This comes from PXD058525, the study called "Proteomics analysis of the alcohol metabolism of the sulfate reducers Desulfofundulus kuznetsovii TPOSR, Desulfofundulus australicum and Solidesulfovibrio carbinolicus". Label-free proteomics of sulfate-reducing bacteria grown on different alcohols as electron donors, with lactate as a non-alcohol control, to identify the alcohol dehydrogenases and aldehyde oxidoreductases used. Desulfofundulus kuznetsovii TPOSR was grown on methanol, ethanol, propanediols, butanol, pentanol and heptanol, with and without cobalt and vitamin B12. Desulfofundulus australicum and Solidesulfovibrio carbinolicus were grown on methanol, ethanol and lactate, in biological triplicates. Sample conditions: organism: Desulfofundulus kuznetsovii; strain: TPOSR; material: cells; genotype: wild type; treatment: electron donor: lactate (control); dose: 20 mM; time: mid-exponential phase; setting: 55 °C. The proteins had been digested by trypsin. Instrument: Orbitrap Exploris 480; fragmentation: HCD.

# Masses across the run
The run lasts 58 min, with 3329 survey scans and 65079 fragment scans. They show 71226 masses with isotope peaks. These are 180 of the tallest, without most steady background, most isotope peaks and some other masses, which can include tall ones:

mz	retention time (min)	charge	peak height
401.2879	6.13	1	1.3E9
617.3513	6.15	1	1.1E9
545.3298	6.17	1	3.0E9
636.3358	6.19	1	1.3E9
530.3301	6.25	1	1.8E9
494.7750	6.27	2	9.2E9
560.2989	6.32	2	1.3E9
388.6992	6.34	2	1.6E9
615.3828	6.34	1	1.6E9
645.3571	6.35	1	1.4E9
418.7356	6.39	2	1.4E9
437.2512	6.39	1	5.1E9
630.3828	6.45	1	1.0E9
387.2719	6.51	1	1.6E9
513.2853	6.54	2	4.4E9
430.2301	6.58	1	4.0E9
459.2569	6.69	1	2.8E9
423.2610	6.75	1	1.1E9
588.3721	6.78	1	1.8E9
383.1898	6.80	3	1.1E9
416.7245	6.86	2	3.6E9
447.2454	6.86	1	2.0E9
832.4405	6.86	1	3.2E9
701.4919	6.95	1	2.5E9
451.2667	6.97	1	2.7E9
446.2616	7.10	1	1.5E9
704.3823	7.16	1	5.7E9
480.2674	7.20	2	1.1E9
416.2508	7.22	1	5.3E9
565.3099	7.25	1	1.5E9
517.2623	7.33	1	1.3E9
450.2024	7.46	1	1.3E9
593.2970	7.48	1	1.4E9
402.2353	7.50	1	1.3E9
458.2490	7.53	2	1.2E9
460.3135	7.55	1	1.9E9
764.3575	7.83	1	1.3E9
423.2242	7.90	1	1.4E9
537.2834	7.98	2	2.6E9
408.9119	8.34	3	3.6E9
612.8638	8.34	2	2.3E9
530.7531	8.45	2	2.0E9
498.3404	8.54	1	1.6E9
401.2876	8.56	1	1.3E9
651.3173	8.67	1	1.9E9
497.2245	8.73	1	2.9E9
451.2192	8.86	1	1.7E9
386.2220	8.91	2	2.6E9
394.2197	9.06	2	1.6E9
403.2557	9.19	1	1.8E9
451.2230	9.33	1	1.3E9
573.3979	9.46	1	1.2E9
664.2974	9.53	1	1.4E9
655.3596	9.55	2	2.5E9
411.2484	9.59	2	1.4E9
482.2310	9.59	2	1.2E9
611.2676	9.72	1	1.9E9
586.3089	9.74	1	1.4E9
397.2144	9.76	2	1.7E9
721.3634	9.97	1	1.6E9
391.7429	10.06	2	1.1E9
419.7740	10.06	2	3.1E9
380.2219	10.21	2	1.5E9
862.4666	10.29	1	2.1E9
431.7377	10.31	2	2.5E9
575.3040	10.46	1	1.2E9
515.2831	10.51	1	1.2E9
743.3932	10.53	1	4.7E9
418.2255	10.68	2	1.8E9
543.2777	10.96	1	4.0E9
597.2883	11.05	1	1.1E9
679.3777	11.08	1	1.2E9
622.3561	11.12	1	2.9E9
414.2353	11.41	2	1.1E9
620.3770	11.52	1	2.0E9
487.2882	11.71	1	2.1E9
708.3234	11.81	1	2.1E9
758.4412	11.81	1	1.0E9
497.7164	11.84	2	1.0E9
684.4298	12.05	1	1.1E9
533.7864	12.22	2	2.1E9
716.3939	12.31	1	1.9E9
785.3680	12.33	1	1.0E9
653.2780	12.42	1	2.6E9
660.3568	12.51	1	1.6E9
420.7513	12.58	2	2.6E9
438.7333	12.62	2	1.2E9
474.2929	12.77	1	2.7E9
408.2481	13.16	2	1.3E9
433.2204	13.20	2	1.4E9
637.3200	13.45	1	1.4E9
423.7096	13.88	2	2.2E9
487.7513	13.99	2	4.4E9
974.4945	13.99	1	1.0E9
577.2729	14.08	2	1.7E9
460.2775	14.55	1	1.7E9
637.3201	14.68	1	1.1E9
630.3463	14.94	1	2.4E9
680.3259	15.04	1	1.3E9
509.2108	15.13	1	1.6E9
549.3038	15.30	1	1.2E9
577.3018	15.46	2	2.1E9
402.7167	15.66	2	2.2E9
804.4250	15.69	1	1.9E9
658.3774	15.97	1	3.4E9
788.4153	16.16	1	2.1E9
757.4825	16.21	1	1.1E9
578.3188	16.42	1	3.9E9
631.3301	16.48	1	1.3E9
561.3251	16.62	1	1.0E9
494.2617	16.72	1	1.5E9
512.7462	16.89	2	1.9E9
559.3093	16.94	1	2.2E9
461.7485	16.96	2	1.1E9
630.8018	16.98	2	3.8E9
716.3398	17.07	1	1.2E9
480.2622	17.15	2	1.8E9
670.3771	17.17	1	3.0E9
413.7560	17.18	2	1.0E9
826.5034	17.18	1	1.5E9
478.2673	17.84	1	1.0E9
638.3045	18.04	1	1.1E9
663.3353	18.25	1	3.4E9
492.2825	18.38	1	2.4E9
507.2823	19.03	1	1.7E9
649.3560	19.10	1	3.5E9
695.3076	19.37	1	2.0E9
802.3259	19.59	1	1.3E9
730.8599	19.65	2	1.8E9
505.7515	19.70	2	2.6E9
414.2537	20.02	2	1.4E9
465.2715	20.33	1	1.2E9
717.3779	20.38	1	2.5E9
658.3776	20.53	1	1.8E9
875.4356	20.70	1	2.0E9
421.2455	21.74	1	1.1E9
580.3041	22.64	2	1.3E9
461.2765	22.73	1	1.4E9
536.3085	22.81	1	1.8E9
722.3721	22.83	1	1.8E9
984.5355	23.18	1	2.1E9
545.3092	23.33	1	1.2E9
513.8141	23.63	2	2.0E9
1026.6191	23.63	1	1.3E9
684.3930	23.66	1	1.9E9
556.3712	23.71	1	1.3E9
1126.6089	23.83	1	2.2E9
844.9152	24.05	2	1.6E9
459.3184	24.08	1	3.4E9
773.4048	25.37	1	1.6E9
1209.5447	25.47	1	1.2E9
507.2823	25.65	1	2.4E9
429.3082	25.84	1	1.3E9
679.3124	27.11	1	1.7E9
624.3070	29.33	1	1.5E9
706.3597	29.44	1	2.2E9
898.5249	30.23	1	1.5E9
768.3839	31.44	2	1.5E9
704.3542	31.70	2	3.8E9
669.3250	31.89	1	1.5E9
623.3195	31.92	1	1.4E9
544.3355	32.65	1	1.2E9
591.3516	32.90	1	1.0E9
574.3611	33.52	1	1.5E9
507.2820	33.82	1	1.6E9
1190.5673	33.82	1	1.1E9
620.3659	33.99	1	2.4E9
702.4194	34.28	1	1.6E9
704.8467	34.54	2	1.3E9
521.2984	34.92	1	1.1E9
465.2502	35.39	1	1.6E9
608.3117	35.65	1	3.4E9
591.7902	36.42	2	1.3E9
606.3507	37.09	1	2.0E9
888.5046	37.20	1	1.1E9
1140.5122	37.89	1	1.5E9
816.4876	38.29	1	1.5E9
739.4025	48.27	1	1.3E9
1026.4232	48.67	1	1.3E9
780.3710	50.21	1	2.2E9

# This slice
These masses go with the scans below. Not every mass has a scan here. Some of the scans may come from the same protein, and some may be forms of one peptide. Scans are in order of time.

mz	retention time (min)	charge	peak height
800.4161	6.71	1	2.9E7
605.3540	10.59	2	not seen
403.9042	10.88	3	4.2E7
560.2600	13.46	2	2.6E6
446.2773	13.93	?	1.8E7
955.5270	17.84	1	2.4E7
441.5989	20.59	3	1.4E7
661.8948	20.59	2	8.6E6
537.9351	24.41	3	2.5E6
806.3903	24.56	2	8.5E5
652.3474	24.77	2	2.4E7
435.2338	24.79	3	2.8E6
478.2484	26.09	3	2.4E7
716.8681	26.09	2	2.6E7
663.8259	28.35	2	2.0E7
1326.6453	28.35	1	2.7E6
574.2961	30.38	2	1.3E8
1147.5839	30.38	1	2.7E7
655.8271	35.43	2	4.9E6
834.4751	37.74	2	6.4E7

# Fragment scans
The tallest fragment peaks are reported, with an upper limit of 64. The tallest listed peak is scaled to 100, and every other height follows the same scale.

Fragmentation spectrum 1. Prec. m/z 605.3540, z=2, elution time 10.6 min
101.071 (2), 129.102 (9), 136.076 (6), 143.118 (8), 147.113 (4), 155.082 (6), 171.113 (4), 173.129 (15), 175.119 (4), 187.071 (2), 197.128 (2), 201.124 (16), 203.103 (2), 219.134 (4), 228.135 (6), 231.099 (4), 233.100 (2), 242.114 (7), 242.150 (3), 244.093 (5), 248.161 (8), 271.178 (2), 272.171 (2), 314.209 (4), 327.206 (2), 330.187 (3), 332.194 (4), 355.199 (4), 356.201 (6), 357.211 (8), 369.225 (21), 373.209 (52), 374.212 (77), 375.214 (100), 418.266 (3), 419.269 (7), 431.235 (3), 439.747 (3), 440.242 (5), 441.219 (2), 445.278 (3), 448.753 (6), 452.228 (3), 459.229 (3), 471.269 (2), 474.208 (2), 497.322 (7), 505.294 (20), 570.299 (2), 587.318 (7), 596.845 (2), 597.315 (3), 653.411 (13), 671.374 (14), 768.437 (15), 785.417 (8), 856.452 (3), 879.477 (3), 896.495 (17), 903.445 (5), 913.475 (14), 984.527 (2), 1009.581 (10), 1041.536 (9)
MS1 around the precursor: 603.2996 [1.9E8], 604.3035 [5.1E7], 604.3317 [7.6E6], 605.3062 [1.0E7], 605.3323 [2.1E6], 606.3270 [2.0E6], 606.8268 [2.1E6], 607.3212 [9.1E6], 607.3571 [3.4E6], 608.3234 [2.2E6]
Rank 1: SIIQDGVKPPR
Estimated probability: 99%
Also possible: none found
From: sulfate adenylyltransferase (SAMN02745219_03055, A0A1M6L4S9, Desulfofundulus thermosubterraneus)
Identified fragments:
175.12 → y1+
272.17 → y2+
369.23 → y3+
497.32 → y4+
653.41 → y6+
327.21 → y6++
768.44 → y7+
896.50 → y8+
448.75 → y8++
1009.58 → y9+
505.29 → y9++
201.12 → b2+
314.21 → b3+
879.48 → y8-NH3+
439.75 → y8-H2O++
440.24 → y8-NH3++
173.13 → a2+
101.07 → imm(Q)

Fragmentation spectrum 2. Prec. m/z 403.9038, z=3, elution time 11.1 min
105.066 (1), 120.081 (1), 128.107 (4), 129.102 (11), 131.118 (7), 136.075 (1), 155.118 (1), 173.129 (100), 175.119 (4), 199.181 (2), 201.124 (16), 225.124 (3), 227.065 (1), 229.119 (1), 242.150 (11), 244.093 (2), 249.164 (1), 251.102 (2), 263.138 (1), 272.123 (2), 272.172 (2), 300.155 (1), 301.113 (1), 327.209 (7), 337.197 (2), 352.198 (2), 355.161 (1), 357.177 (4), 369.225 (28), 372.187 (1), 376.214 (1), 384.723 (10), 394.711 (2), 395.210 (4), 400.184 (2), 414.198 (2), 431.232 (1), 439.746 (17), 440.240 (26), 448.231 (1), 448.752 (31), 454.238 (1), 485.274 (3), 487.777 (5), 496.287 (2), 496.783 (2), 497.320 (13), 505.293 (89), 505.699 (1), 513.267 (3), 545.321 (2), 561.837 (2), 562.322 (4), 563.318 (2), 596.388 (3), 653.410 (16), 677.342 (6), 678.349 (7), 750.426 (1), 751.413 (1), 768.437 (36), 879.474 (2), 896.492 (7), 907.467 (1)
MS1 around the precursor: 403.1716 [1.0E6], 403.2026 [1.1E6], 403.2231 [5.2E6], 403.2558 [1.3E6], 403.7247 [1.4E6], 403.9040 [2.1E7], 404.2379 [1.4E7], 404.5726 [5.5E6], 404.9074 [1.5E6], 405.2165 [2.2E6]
Same neutral mass as scan 1, at another charge and at about the same time. Shared peaks include scan 1's y3+, y4+, y6+, y6++, y7+, y8+, y8++ and y9++.
Rank 1: SIIQDGVKPPR
Estimated probability: 99%
Also possible: none found
From: sulfate adenylyltransferase (SAMN02745219_03055, A0A1M6L4S9, Desulfofundulus thermosubterraneus)
Identified fragments:
175.12 → y1+
272.17 → y2+
369.23 → y3+
497.32 → y4+
249.16 → y4++
596.39 → y5+
653.41 → y6+
327.21 → y6++
768.44 → y7+
384.72 → y7++
896.49 → y8+
448.75 → y8++
505.29 → y9++
337.20 → y9+++
561.84 → y10++
201.12 → b2+
352.20 → y3-NH3+
750.43 → y7-H2O+
751.41 → y7-NH3+
879.47 → y8-NH3+
439.75 → y8-H2O++
440.24 → y8-NH3++
496.29 → y9-H2O++
496.78 → y9-NH3++
173.13 → a2+
242.15 → int. IQ
244.09 → int. QD
272.12 → int. DGV
301.11 → int. QDG
357.18 → int. IQD
400.18 → int. QDGV
414.20 → int. IQDG

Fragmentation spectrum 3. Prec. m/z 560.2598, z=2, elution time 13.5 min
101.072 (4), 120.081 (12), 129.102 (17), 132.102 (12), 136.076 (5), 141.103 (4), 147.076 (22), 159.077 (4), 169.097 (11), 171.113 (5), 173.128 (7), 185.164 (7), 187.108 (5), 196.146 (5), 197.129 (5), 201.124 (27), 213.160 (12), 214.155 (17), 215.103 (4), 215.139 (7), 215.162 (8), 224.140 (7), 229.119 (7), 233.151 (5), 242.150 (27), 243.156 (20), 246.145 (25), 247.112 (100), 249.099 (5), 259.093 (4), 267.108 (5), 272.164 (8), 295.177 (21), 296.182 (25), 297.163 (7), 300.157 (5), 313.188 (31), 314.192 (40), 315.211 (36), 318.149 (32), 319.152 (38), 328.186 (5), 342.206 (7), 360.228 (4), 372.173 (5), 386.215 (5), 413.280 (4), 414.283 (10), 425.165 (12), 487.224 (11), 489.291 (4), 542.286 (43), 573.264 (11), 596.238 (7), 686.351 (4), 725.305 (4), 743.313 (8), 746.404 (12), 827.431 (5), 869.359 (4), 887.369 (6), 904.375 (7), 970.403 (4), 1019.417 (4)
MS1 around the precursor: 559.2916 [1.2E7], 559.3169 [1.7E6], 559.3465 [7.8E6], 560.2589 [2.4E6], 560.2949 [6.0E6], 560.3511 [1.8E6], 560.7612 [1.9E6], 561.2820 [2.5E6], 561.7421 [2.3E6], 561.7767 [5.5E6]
Rank 1: EHSQNFSGTL
Estimated probability: 85%
Also possible: none found
From: sulfate adenylyltransferase (SAMN02745219_03055, A0A1M6L4S9, Desulfofundulus thermosubterraneus)
Identified fragments:
132.10 → y1+
233.15 → y2+
267.11 → b2+
596.24 → b5+
743.31 → b6+
887.37 → b8+
215.14 → y2-H2O+
272.16 → y3-H2O+
487.22 → y9-NH3++
249.10 → b2-H2O+
725.31 → b6-H2O+
869.36 → b8-H2O+
970.40 → b9-H2O+
101.07 → imm(Q)
120.08 → imm(F)

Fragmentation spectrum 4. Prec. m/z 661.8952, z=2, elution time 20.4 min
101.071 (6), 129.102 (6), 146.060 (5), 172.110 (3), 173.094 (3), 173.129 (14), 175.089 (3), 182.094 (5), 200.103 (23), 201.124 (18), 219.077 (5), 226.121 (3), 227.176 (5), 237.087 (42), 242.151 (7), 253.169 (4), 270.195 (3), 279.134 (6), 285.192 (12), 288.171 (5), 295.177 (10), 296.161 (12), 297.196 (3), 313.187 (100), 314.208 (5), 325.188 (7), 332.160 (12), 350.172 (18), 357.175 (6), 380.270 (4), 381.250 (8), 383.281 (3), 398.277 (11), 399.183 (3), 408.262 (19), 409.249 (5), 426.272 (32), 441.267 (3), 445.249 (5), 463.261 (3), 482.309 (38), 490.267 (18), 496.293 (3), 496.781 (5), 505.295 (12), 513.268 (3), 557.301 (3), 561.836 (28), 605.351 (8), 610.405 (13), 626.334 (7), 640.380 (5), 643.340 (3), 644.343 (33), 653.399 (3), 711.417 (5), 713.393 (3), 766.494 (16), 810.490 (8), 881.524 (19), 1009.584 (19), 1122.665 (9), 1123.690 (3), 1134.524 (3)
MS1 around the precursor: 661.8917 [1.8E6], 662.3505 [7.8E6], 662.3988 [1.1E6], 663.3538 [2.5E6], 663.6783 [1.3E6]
Compared with scan 1, the neutral mass is about 113.08 Da heavier. Recurring here: scan 1's b2+ and b3+. Moved by the same mass: scan 1's y3+ to 482.31 (y4+ here), y4+ to 610.41 (y5+ here), y6+ to 766.49 (y7+ here), y7+ to 881.52 (y8+ here), y8+ to 1009.58 (y9+ here).
Rank 1: SIIQDGVKPPRL
Estimated probability: 99%
Also possible: none found
From: sulfate adenylyltransferase (SAMN02745219_03055, A0A1M6L4S9, Desulfofundulus thermosubterraneus)
Identified fragments:
482.31 → y4+
610.41 → y5+
766.49 → y7+
881.52 → y8+
441.27 → y8++
1009.58 → y9+
505.30 → y9++
1122.67 → y10+
561.84 → y10++
201.12 → b2+
314.21 → b3+
557.30 → b5+
713.39 → b7+
270.20 → y2-H2O+
496.29 → y9-H2O++
496.78 → y9-NH3++
173.13 → a2+
285.19 → int. GVK
357.18 → int. IQD
101.07 → imm(Q)

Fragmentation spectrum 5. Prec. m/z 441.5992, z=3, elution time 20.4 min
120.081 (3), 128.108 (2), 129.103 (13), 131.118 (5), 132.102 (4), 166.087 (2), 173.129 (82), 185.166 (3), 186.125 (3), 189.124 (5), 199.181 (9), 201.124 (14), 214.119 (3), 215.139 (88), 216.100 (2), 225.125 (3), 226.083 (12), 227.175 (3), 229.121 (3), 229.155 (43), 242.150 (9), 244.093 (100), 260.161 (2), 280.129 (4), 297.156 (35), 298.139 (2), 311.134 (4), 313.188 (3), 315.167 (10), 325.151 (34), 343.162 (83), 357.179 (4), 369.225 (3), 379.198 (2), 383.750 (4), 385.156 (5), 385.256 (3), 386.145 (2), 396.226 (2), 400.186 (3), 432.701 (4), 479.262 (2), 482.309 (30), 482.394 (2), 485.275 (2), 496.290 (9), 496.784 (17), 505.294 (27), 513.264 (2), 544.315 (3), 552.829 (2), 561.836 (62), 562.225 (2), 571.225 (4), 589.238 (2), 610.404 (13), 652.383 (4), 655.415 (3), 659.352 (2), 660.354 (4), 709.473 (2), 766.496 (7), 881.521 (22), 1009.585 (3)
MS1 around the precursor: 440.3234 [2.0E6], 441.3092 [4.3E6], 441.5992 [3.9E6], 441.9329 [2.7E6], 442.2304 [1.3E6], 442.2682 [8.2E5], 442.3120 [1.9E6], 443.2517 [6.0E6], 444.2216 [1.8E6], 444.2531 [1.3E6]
The same neutral mass as scan 4, in a different charge state and at about the same time. Shared peaks include scan 4's b2+, y4+, y5+, y7+, y8+, y9+, y9++ and y10++.
Rank 1: SIIQDGVKPPRL
Estimated probability: 99%
Also possible: none found
From: sulfate adenylyltransferase (SAMN02745219_03055, A0A1M6L4S9, Desulfofundulus thermosubterraneus)
Identified fragments:
132.10 → y1+
385.26 → y3+
482.31 → y4+
610.40 → y5+
709.47 → y6+
766.50 → y7+
383.75 → y7++
881.52 → y8+
1009.59 → y9+
505.29 → y9++
561.84 → y10++
201.12 → b2+
496.29 → y9-H2O++
496.78 → y9-NH3++
552.83 → y10-H2O++
173.13 → a2+
357.18 → int. IQD
400.19 → int. QDGV

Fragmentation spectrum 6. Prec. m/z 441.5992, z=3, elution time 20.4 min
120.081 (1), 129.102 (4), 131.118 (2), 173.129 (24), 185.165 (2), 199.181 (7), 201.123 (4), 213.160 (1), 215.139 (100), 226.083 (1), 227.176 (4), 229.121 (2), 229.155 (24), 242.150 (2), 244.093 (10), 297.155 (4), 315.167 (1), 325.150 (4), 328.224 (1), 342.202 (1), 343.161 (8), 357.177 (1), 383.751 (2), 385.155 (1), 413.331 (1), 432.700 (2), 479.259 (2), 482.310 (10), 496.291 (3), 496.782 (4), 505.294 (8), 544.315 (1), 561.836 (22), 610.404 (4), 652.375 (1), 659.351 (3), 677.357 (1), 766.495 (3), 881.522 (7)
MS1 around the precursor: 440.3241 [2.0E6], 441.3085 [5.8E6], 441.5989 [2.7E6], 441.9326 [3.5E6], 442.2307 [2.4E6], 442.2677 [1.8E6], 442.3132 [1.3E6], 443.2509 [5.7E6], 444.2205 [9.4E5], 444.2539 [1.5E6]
The same precursor as scan 5 and at about the same time. The peaks in common include that scan's b2+, y4+, y5+, y7+, y7++, y8+, y9++ and y10++.
Rank 1: SIIQDGVKPPRL
Estimated probability: 99%
Also possible: none found
From: sulfate adenylyltransferase (SAMN02745219_03055, A0A1M6L4S9, Desulfofundulus thermosubterraneus)
Identified fragments:
482.31 → y4+
610.40 → y5+
766.50 → y7+
383.75 → y7++
881.52 → y8+
505.29 → y9++
561.84 → y10++
201.12 → b2+
496.29 → y9-H2O++
496.78 → y9-NH3++
173.13 → a2+
357.18 → int. IQD

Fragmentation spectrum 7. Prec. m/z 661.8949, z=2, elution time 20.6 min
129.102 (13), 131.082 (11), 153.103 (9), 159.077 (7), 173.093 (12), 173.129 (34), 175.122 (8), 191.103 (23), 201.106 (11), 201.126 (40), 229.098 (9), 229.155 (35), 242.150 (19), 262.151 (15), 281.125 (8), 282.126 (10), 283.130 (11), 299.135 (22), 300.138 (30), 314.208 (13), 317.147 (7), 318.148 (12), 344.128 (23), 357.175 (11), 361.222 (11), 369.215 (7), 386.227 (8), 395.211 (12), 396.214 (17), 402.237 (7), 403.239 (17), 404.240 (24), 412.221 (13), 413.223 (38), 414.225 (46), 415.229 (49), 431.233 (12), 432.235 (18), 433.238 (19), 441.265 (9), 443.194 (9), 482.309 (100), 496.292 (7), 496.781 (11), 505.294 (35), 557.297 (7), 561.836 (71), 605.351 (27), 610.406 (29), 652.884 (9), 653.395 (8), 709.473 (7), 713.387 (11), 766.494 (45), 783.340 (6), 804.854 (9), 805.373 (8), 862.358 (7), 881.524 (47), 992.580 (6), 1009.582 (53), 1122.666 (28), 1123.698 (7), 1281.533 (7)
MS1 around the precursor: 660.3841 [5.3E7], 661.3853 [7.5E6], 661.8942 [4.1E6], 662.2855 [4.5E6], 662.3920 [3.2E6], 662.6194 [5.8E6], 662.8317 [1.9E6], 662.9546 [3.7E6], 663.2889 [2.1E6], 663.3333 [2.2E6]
The same neutral mass as scan 5, in a different charge state and at about the same time. The peaks in common include that scan's y4+, y5+, y6+, y7+, y8+, y9+, y9++ and y10++.
Rank 1: SIIQDGVKPPRL
Estimated probability: 99%
Also possible: none found
From: sulfate adenylyltransferase (SAMN02745219_03055, A0A1M6L4S9, Desulfofundulus thermosubterraneus)
Identified fragments:
482.31 → y4+
610.41 → y5+
709.47 → y6+
766.49 → y7+
881.52 → y8+
441.27 → y8++
1009.58 → y9+
505.29 → y9++
1122.67 → y10+
561.84 → y10++
201.13 → b2+
314.21 → b3+
557.30 → b5+
713.39 → b7+
496.29 → y9-H2O++
496.78 → y9-NH3++
173.13 → a2+
652.88 → parent-H2O++
242.15 → int. IQ
357.18 → int. IQD

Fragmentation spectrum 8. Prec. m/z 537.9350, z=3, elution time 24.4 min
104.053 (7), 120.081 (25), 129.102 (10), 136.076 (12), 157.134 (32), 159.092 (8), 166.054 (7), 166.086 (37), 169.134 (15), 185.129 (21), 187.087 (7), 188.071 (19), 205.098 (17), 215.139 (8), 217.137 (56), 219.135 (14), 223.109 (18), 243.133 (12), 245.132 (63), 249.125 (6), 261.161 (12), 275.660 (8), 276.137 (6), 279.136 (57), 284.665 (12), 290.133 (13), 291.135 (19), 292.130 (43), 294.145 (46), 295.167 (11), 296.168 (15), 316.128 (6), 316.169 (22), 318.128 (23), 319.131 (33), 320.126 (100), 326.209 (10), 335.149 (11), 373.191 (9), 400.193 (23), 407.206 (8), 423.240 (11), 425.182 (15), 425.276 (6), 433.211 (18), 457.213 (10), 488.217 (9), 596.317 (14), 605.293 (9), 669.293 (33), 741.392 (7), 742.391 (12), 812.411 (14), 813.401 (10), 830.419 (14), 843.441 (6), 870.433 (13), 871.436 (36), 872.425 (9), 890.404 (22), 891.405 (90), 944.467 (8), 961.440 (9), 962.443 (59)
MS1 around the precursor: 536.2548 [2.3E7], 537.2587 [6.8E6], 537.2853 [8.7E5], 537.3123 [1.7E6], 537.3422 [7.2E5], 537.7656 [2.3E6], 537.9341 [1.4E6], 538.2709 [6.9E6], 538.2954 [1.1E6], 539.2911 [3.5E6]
Rank 1: ERNPVFSLPDM(+15.99)KY
Estimated probability: 90%
Also possible: none found
From: sulfate adenylyltransferase (SAMN02745219_03055, A0A1M6L4S9, Desulfofundulus thermosubterraneus)
Identified fragments:
457.21 → y3+
669.29 → y5+
335.15 → y5++
400.19 → b3+
249.13 → b4++
596.32 → b5+
830.42 → b7+
605.29 → y5-CH4SO+
812.41 → b7-H2O+
813.40 → b7-NH3+
104.05 → imm(M)
120.08 → imm(F)
136.08 → imm(Y)

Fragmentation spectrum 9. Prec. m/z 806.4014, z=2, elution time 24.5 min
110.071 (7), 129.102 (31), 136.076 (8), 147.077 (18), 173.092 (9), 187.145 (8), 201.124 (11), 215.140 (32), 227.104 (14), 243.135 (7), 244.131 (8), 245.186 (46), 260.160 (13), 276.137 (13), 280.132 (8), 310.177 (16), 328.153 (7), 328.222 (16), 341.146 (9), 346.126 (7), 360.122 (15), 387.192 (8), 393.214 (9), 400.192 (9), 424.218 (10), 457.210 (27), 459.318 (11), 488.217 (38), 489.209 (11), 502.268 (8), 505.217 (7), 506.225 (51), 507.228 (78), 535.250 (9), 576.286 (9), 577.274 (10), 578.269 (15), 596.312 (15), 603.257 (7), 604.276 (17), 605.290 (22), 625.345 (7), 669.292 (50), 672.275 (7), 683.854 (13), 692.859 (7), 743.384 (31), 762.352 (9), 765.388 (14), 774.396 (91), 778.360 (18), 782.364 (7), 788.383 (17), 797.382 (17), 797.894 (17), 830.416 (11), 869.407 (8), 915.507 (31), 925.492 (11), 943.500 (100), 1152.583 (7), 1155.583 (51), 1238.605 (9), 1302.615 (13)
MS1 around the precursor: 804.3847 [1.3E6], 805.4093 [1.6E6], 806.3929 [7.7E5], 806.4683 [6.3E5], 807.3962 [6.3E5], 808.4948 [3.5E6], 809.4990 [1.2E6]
Same neutral mass as scan 8, at another charge and at about the same time. Recurring here: scan 8's b3+, b5+, b7+, y3+ and y5+.
Rank 1: ERNPVFSLPDM(+15.99)KY
Estimated probability: 99%
Also possible: none found
From: sulfate adenylyltransferase (SAMN02745219_03055, A0A1M6L4S9, Desulfofundulus thermosubterraneus)
Identified fragments:
310.18 → y2+
457.21 → y3+
669.29 → y5+
782.36 → y6+
869.41 → y7+
400.19 → b3+
596.31 → b5+
743.38 → b6+
830.42 → b7+
943.50 → b8+
1155.58 → b10+
1302.62 → b11+
393.21 → y3-CH4SO+
605.29 → y5-CH4SO+
925.49 → b8-H2O+
915.51 → a8+
774.40 → parent-CH4SO++
797.38 → parent-H2O++
797.89 → parent-NH3++
360.12 → int. PDM(+15.99)
488.22 → int. PDM(+15.99)K
136.08 → imm(Y)

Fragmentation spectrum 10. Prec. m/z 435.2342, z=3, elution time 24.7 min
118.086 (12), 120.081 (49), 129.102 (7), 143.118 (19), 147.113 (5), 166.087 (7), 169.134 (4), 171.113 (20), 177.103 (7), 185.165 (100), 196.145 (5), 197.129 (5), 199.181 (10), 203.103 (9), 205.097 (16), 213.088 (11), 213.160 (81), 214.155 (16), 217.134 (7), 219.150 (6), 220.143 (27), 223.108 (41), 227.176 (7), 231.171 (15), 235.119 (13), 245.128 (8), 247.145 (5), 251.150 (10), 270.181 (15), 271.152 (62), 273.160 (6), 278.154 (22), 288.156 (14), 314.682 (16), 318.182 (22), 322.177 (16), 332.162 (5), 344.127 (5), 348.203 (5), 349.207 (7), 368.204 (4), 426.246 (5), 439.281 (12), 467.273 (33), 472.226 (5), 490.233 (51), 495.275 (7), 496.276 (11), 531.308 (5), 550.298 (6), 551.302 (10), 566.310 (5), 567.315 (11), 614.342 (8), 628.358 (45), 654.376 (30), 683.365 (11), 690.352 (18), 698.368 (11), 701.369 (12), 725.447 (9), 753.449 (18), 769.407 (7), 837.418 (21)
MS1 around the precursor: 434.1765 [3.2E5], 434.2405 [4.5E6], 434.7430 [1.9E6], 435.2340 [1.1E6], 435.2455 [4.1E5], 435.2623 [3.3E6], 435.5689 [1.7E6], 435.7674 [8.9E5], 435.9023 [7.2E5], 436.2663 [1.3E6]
Rank 1: RNPVFSLPDMK
Estimated probability: 99%
Also possible: none found
From: sulfate adenylyltransferase (SAMN02745219_03055, A0A1M6L4S9, Desulfofundulus thermosubterraneus)
Identified fragments:
147.11 → y1+
278.15 → y2+
490.23 → y4+
690.35 → y6+
837.42 → y7+
271.15 → b2+
368.20 → b3+
467.27 → b4+
614.34 → b5+
701.37 → b6+
129.10 → y1-H2O+
472.23 → y4-H2O+
683.37 → b6-H2O+
439.28 → a4+
344.13 → int. PDM
120.08 → imm(F)

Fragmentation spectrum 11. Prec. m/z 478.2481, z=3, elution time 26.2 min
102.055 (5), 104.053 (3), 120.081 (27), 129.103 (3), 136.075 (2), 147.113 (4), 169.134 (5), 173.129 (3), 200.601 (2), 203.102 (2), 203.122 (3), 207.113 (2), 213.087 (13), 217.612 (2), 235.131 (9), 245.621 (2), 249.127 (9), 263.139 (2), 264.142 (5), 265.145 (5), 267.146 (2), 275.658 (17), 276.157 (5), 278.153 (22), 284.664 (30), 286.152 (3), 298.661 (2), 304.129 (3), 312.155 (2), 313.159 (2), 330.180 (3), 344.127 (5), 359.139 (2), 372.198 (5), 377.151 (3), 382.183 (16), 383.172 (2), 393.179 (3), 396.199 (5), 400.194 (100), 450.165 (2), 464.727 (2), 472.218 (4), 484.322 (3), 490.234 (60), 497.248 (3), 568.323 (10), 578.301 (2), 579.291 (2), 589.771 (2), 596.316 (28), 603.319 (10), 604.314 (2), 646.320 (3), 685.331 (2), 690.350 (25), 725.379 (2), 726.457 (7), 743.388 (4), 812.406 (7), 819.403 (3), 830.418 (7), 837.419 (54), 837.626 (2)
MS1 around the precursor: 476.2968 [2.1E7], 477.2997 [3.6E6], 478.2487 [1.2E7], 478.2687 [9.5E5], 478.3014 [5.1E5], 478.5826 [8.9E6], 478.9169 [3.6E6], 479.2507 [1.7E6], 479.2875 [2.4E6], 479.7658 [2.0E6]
Compared with scan 10, the neutral mass is about 129.04 Da heavier. Shared peaks include scan 10's y1+, y2+, y4+, y6+ and y7+. Shifted by that mass: that scan's b2+ to 400.19 (b3+ here), b3+ to 497.25 (b4+ here), b4+ to 596.32 (b5+ here), b5+ to 743.39 (b6+ here), b6+ to 830.42 (b7+ here).
Rank 1: ERNPVFSLPDMK
Estimated probability: 99%
Also possible: none found
From: sulfate adenylyltransferase (SAMN02745219_03055, A0A1M6L4S9, Desulfofundulus thermosubterraneus)
Identified fragments:
147.11 → y1+
278.15 → y2+
393.18 → y3+
490.23 → y4+
245.62 → y4++
603.32 → y5+
690.35 → y6+
837.42 → y7+
286.15 → b2+
400.19 → b3+
200.60 → b3++
497.25 → b4+
249.13 → b4++
596.32 → b5+
298.66 → b5++
743.39 → b6+
372.20 → b6++
830.42 → b7+
578.30 → b10++
129.10 → y1-H2O+
472.22 → y4-H2O+
819.40 → y7-H2O+
382.18 → b3-H2O+
383.17 → b3-NH3+
579.29 → b5-NH3+
725.38 → b6-H2O+
812.41 → b7-H2O+
102.06 → a1+
568.32 → a5+
213.09 → int. PD
344.13 → int. PDM
104.05 → imm(M)
120.08 → imm(F)

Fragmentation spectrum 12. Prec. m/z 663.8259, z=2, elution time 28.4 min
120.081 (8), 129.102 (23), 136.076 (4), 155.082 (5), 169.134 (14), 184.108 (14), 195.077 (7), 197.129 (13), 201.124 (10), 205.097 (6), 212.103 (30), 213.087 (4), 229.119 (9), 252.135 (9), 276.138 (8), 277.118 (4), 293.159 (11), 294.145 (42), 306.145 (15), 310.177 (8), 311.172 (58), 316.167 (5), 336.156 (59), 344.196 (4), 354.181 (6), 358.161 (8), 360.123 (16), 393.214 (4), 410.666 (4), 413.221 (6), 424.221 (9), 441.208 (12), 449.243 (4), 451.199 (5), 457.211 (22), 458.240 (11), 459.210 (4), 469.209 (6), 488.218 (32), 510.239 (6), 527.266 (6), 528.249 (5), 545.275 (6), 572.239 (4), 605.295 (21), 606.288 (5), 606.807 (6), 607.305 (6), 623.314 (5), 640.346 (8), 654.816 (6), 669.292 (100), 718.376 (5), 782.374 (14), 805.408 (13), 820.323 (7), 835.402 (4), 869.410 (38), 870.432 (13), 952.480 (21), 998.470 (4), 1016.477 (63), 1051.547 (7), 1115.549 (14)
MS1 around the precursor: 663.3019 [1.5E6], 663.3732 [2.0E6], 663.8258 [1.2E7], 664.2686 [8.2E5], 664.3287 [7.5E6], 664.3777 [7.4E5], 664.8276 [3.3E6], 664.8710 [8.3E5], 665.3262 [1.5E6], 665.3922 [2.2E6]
Relative to scan 8, the neutral mass is about 285.15 Da lighter. Recurring here: that scan's y3+ and y5+. Moved by the same mass: that scan's b5+ to 311.17 (b3+ here), b7+ to 545.28 (b5+ here).
Rank 1: NPVFSLPDM(+15.99)KY
Estimated probability: 99%
Also possible: none found
From: sulfate adenylyltransferase (SAMN02745219_03055, A0A1M6L4S9, Desulfofundulus thermosubterraneus)
Identified fragments:
310.18 → y2+
457.21 → y3+
572.24 → y4+
669.29 → y5+
782.37 → y6+
869.41 → y7+
1016.48 → y8+
1115.55 → y9+
606.81 → y10++
212.10 → b2+
311.17 → b3+
458.24 → b4+
545.28 → b5+
870.43 → b8+
393.21 → y3-CH4SO+
605.30 → y5-CH4SO+
718.38 → y6-CH4SO+
805.41 → y7-CH4SO+
952.48 → y8-CH4SO+
998.47 → y8-H2O+
1051.55 → y9-CH4SO+
195.08 → b2-NH3+
293.16 → b3-H2O+
294.15 → b3-NH3+
527.27 → b5-H2O+
528.25 → b5-NH3+
640.35 → b6-H2O+
184.11 → a2+
654.82 → parent-H2O++
169.13 → int. PV-CO
197.13 → int. PV
201.12 → int. SL
213.09 → int. PD
276.14 → int. M(+15.99)K
344.20 → int. PVF
360.12 → int. PDM(+15.99)
488.22 → int. PDM(+15.99)K
120.08 → imm(F)
136.08 → imm(Y)
607.31 → y10++ 13C

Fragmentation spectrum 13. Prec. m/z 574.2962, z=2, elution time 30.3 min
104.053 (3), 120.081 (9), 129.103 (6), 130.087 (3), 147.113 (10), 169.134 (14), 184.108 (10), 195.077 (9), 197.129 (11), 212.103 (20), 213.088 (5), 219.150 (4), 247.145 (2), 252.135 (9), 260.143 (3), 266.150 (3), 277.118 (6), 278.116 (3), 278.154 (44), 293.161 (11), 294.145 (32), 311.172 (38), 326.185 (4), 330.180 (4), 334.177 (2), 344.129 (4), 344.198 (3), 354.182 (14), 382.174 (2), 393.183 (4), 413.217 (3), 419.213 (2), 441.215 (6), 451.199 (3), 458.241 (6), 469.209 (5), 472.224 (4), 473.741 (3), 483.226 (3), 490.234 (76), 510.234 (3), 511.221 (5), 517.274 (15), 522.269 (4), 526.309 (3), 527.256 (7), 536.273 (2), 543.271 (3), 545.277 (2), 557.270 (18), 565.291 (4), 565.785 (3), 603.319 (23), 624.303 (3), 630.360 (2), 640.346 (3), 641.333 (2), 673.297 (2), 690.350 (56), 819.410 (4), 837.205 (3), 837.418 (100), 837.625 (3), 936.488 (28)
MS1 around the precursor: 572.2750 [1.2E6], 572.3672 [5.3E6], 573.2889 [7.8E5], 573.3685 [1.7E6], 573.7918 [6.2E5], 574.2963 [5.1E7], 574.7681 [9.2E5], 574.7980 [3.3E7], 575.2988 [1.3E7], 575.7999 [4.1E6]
Against scan 10, this peptide measures about 156.10 Da lighter. Recurring here: scan 10's y1+, y2+, y4+, y6+ and y7+. Moved by the same mass: scan 10's b3+ to 212.10 (b2+ here), b4+ to 311.17 (b3+ here), b5+ to 458.24 (b4+ here), b6+ to 545.28 (b5+ here).
Rank 1: NPVFSLPDMK
Estimated probability: 99%
Also possible: none found
From: sulfate adenylyltransferase (SAMN02745219_03055, A0A1M6L4S9, Desulfofundulus thermosubterraneus)
Identified fragments:
147.11 → y1+
278.15 → y2+
393.18 → y3+
490.23 → y4+
603.32 → y5+
690.35 → y6+
837.42 → y7+
419.21 → y7++
936.49 → y8+
517.27 → y9++
212.10 → b2+
311.17 → b3+
458.24 → b4+
545.28 → b5+
129.10 → y1-H2O+
130.09 → y1-NH3+
260.14 → y2-H2O+
472.22 → y4-H2O+
819.41 → y7-H2O+
195.08 → b2-NH3+
293.16 → b3-H2O+
294.15 → b3-NH3+
441.22 → b4-NH3+
640.35 → b6-H2O+
641.33 → b6-NH3+
184.11 → a2+
565.29 → parent-H2O++
565.79 → parent-NH3++
169.13 → int. PV-CO
197.13 → int. PV
213.09 → int. PD
219.15 → int. VF-CO
247.15 → int. VF
334.18 → int. VFS
344.13 → int. PDM
344.20 → int. PVF
104.05 → imm(M)
120.08 → imm(F)

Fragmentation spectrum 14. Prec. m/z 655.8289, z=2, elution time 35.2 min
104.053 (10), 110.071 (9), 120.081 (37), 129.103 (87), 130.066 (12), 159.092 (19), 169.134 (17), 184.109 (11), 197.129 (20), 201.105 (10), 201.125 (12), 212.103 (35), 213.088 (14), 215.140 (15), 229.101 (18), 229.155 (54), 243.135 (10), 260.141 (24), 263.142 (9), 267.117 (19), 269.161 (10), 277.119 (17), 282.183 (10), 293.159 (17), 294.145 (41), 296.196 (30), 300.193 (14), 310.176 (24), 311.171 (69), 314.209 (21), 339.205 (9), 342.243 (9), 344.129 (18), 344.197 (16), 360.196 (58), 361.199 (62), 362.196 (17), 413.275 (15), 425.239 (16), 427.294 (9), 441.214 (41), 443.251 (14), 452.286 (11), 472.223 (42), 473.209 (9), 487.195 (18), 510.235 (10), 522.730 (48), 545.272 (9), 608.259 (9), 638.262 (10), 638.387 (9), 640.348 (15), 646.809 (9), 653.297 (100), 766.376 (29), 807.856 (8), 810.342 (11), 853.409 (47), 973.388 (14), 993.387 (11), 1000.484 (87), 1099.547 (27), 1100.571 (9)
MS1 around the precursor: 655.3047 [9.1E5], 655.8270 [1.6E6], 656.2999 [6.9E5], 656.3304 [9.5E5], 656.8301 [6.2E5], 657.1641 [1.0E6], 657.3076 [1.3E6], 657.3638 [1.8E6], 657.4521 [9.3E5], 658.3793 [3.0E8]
Against scan 12, this peptide measures about 15.99 Da lighter. Shared peaks include that scan's b2+, b3+, b5+ and y2+. Shifted by that mass: that scan's y3+ to 441.21, y5+ to 653.30, y6+ to 766.38, y7+ to 853.41, y8+ to 1000.48.
Rank 1: NPVFSLPDMKY
Estimated probability: 99%
Also possible: none found
From: sulfate adenylyltransferase (SAMN02745219_03055, A0A1M6L4S9, Desulfofundulus thermosubterraneus)
Identified fragments:
310.18 → y2+
441.21 → y3+
653.30 → y5+
766.38 → y6+
853.41 → y7+
1000.48 → y8+
1099.55 → y9+
212.10 → b2+
311.17 → b3+
545.27 → b5+
293.16 → b3-H2O+
294.15 → b3-NH3+
640.35 → b6-H2O+
184.11 → a2+
344.13 → int. PDM
344.20 → int. PVF
472.22 → int. PDMK
104.05 → imm(M)
120.08 → imm(F)

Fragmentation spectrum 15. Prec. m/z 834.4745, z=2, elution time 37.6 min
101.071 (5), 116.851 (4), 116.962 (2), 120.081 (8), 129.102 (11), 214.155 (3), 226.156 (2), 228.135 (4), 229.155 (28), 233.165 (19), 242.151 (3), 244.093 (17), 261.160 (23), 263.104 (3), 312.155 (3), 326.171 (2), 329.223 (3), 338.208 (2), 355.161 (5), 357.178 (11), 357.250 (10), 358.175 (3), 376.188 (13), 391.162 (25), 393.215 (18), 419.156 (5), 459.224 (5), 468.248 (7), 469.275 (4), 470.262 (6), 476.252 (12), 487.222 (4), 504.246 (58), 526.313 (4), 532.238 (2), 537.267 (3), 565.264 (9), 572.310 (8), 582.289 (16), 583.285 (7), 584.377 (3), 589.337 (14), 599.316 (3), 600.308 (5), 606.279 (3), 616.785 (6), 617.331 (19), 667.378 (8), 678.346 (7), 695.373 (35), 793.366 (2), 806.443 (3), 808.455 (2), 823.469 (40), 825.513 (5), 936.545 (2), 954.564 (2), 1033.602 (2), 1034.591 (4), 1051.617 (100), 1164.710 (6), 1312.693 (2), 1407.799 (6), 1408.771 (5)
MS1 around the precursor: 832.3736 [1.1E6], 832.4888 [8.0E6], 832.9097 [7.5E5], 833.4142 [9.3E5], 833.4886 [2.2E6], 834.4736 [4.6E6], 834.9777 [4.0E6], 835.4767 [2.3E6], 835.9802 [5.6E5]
Rank 1: IFDQIPEGALNIKPI
Estimated probability: 99%
Also possible: none found
From: sulfate adenylyltransferase (SAMN02745219_03055, A0A1M6L4S9, Desulfofundulus thermosubterraneus)
Identified fragments:
229.16 → y2+
357.25 → y3+
584.38 → y5+
954.56 → y9+
1051.62 → y10+
526.31 → y10++
1164.71 → y11+
1407.80 → y13+
261.16 → b2+
376.19 → b3+
504.25 → b4+
617.33 → b5+
936.55 → y9-H2O+
469.28 → y9-NH3++
1033.60 → y10-H2O+
1034.59 → y10-NH3+
358.18 → b3-H2O+
487.22 → b4-NH3+
599.32 → b5-H2O+
600.31 → b5-NH3+
233.17 → a2+
476.25 → a4+
589.34 → a5+
214.16 → int. QI-CO
226.16 → int. KP
228.14 → int. LN
242.15 → int. QI
244.09 → int. DQ
263.10 → int. FD
355.16 → int. PEGA
357.18 → int. DQI
391.16 → int. FDQ
468.25 → int. QIPE
582.29 → int. PEGALN
101.07 → imm(Q)
120.08 → imm(F)

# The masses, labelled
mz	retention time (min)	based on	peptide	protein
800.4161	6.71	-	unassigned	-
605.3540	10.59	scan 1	SIIQDGVKPPR	sulfate adenylyltransferase (A0A1M6L4S9)
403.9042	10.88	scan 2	SIIQDGVKPPR	sulfate adenylyltransferase (A0A1M6L4S9)
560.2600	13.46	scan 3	EHSQNFSGTL	sulfate adenylyltransferase (A0A1M6L4S9)
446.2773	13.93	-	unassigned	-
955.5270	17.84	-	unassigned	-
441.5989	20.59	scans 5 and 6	SIIQDGVKPPRL	sulfate adenylyltransferase (A0A1M6L4S9)
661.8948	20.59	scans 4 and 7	SIIQDGVKPPRL	sulfate adenylyltransferase (A0A1M6L4S9)
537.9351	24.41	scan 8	ERNPVFSLPDM(+15.99)KY	sulfate adenylyltransferase (A0A1M6L4S9)
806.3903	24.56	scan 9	ERNPVFSLPDM(+15.99)KY	sulfate adenylyltransferase (A0A1M6L4S9)
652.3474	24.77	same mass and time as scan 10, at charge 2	RNPVFSLPDMK	sulfate adenylyltransferase (A0A1M6L4S9)
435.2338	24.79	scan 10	RNPVFSLPDMK	sulfate adenylyltransferase (A0A1M6L4S9)
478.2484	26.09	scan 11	ERNPVFSLPDMK	sulfate adenylyltransferase (A0A1M6L4S9)
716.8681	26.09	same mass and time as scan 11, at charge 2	ERNPVFSLPDMK	sulfate adenylyltransferase (A0A1M6L4S9)
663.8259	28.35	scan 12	NPVFSLPDM(+15.99)KY	sulfate adenylyltransferase (A0A1M6L4S9)
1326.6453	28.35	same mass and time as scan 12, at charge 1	NPVFSLPDM(+15.99)KY	sulfate adenylyltransferase (A0A1M6L4S9)
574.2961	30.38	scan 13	NPVFSLPDMK	sulfate adenylyltransferase (A0A1M6L4S9)
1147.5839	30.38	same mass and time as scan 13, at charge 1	NPVFSLPDMK	sulfate adenylyltransferase (A0A1M6L4S9)
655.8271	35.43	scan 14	NPVFSLPDMKY	sulfate adenylyltransferase (A0A1M6L4S9)
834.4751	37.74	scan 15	IFDQIPEGALNIKPI	sulfate adenylyltransferase (A0A1M6L4S9)

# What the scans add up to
- Scans 1, 2, 3, 4, 5, 6, 7, 8, 9, 10, 11, 12, 13, 14 and 15: 9 peptides of sulfate adenylyltransferase (SAMN02745219_03055, A0A1M6L4S9, Desulfofundulus thermosubterraneus). These scans cover residues 316-330, 354-363, 366-377 and 408-420 of its 420 residues.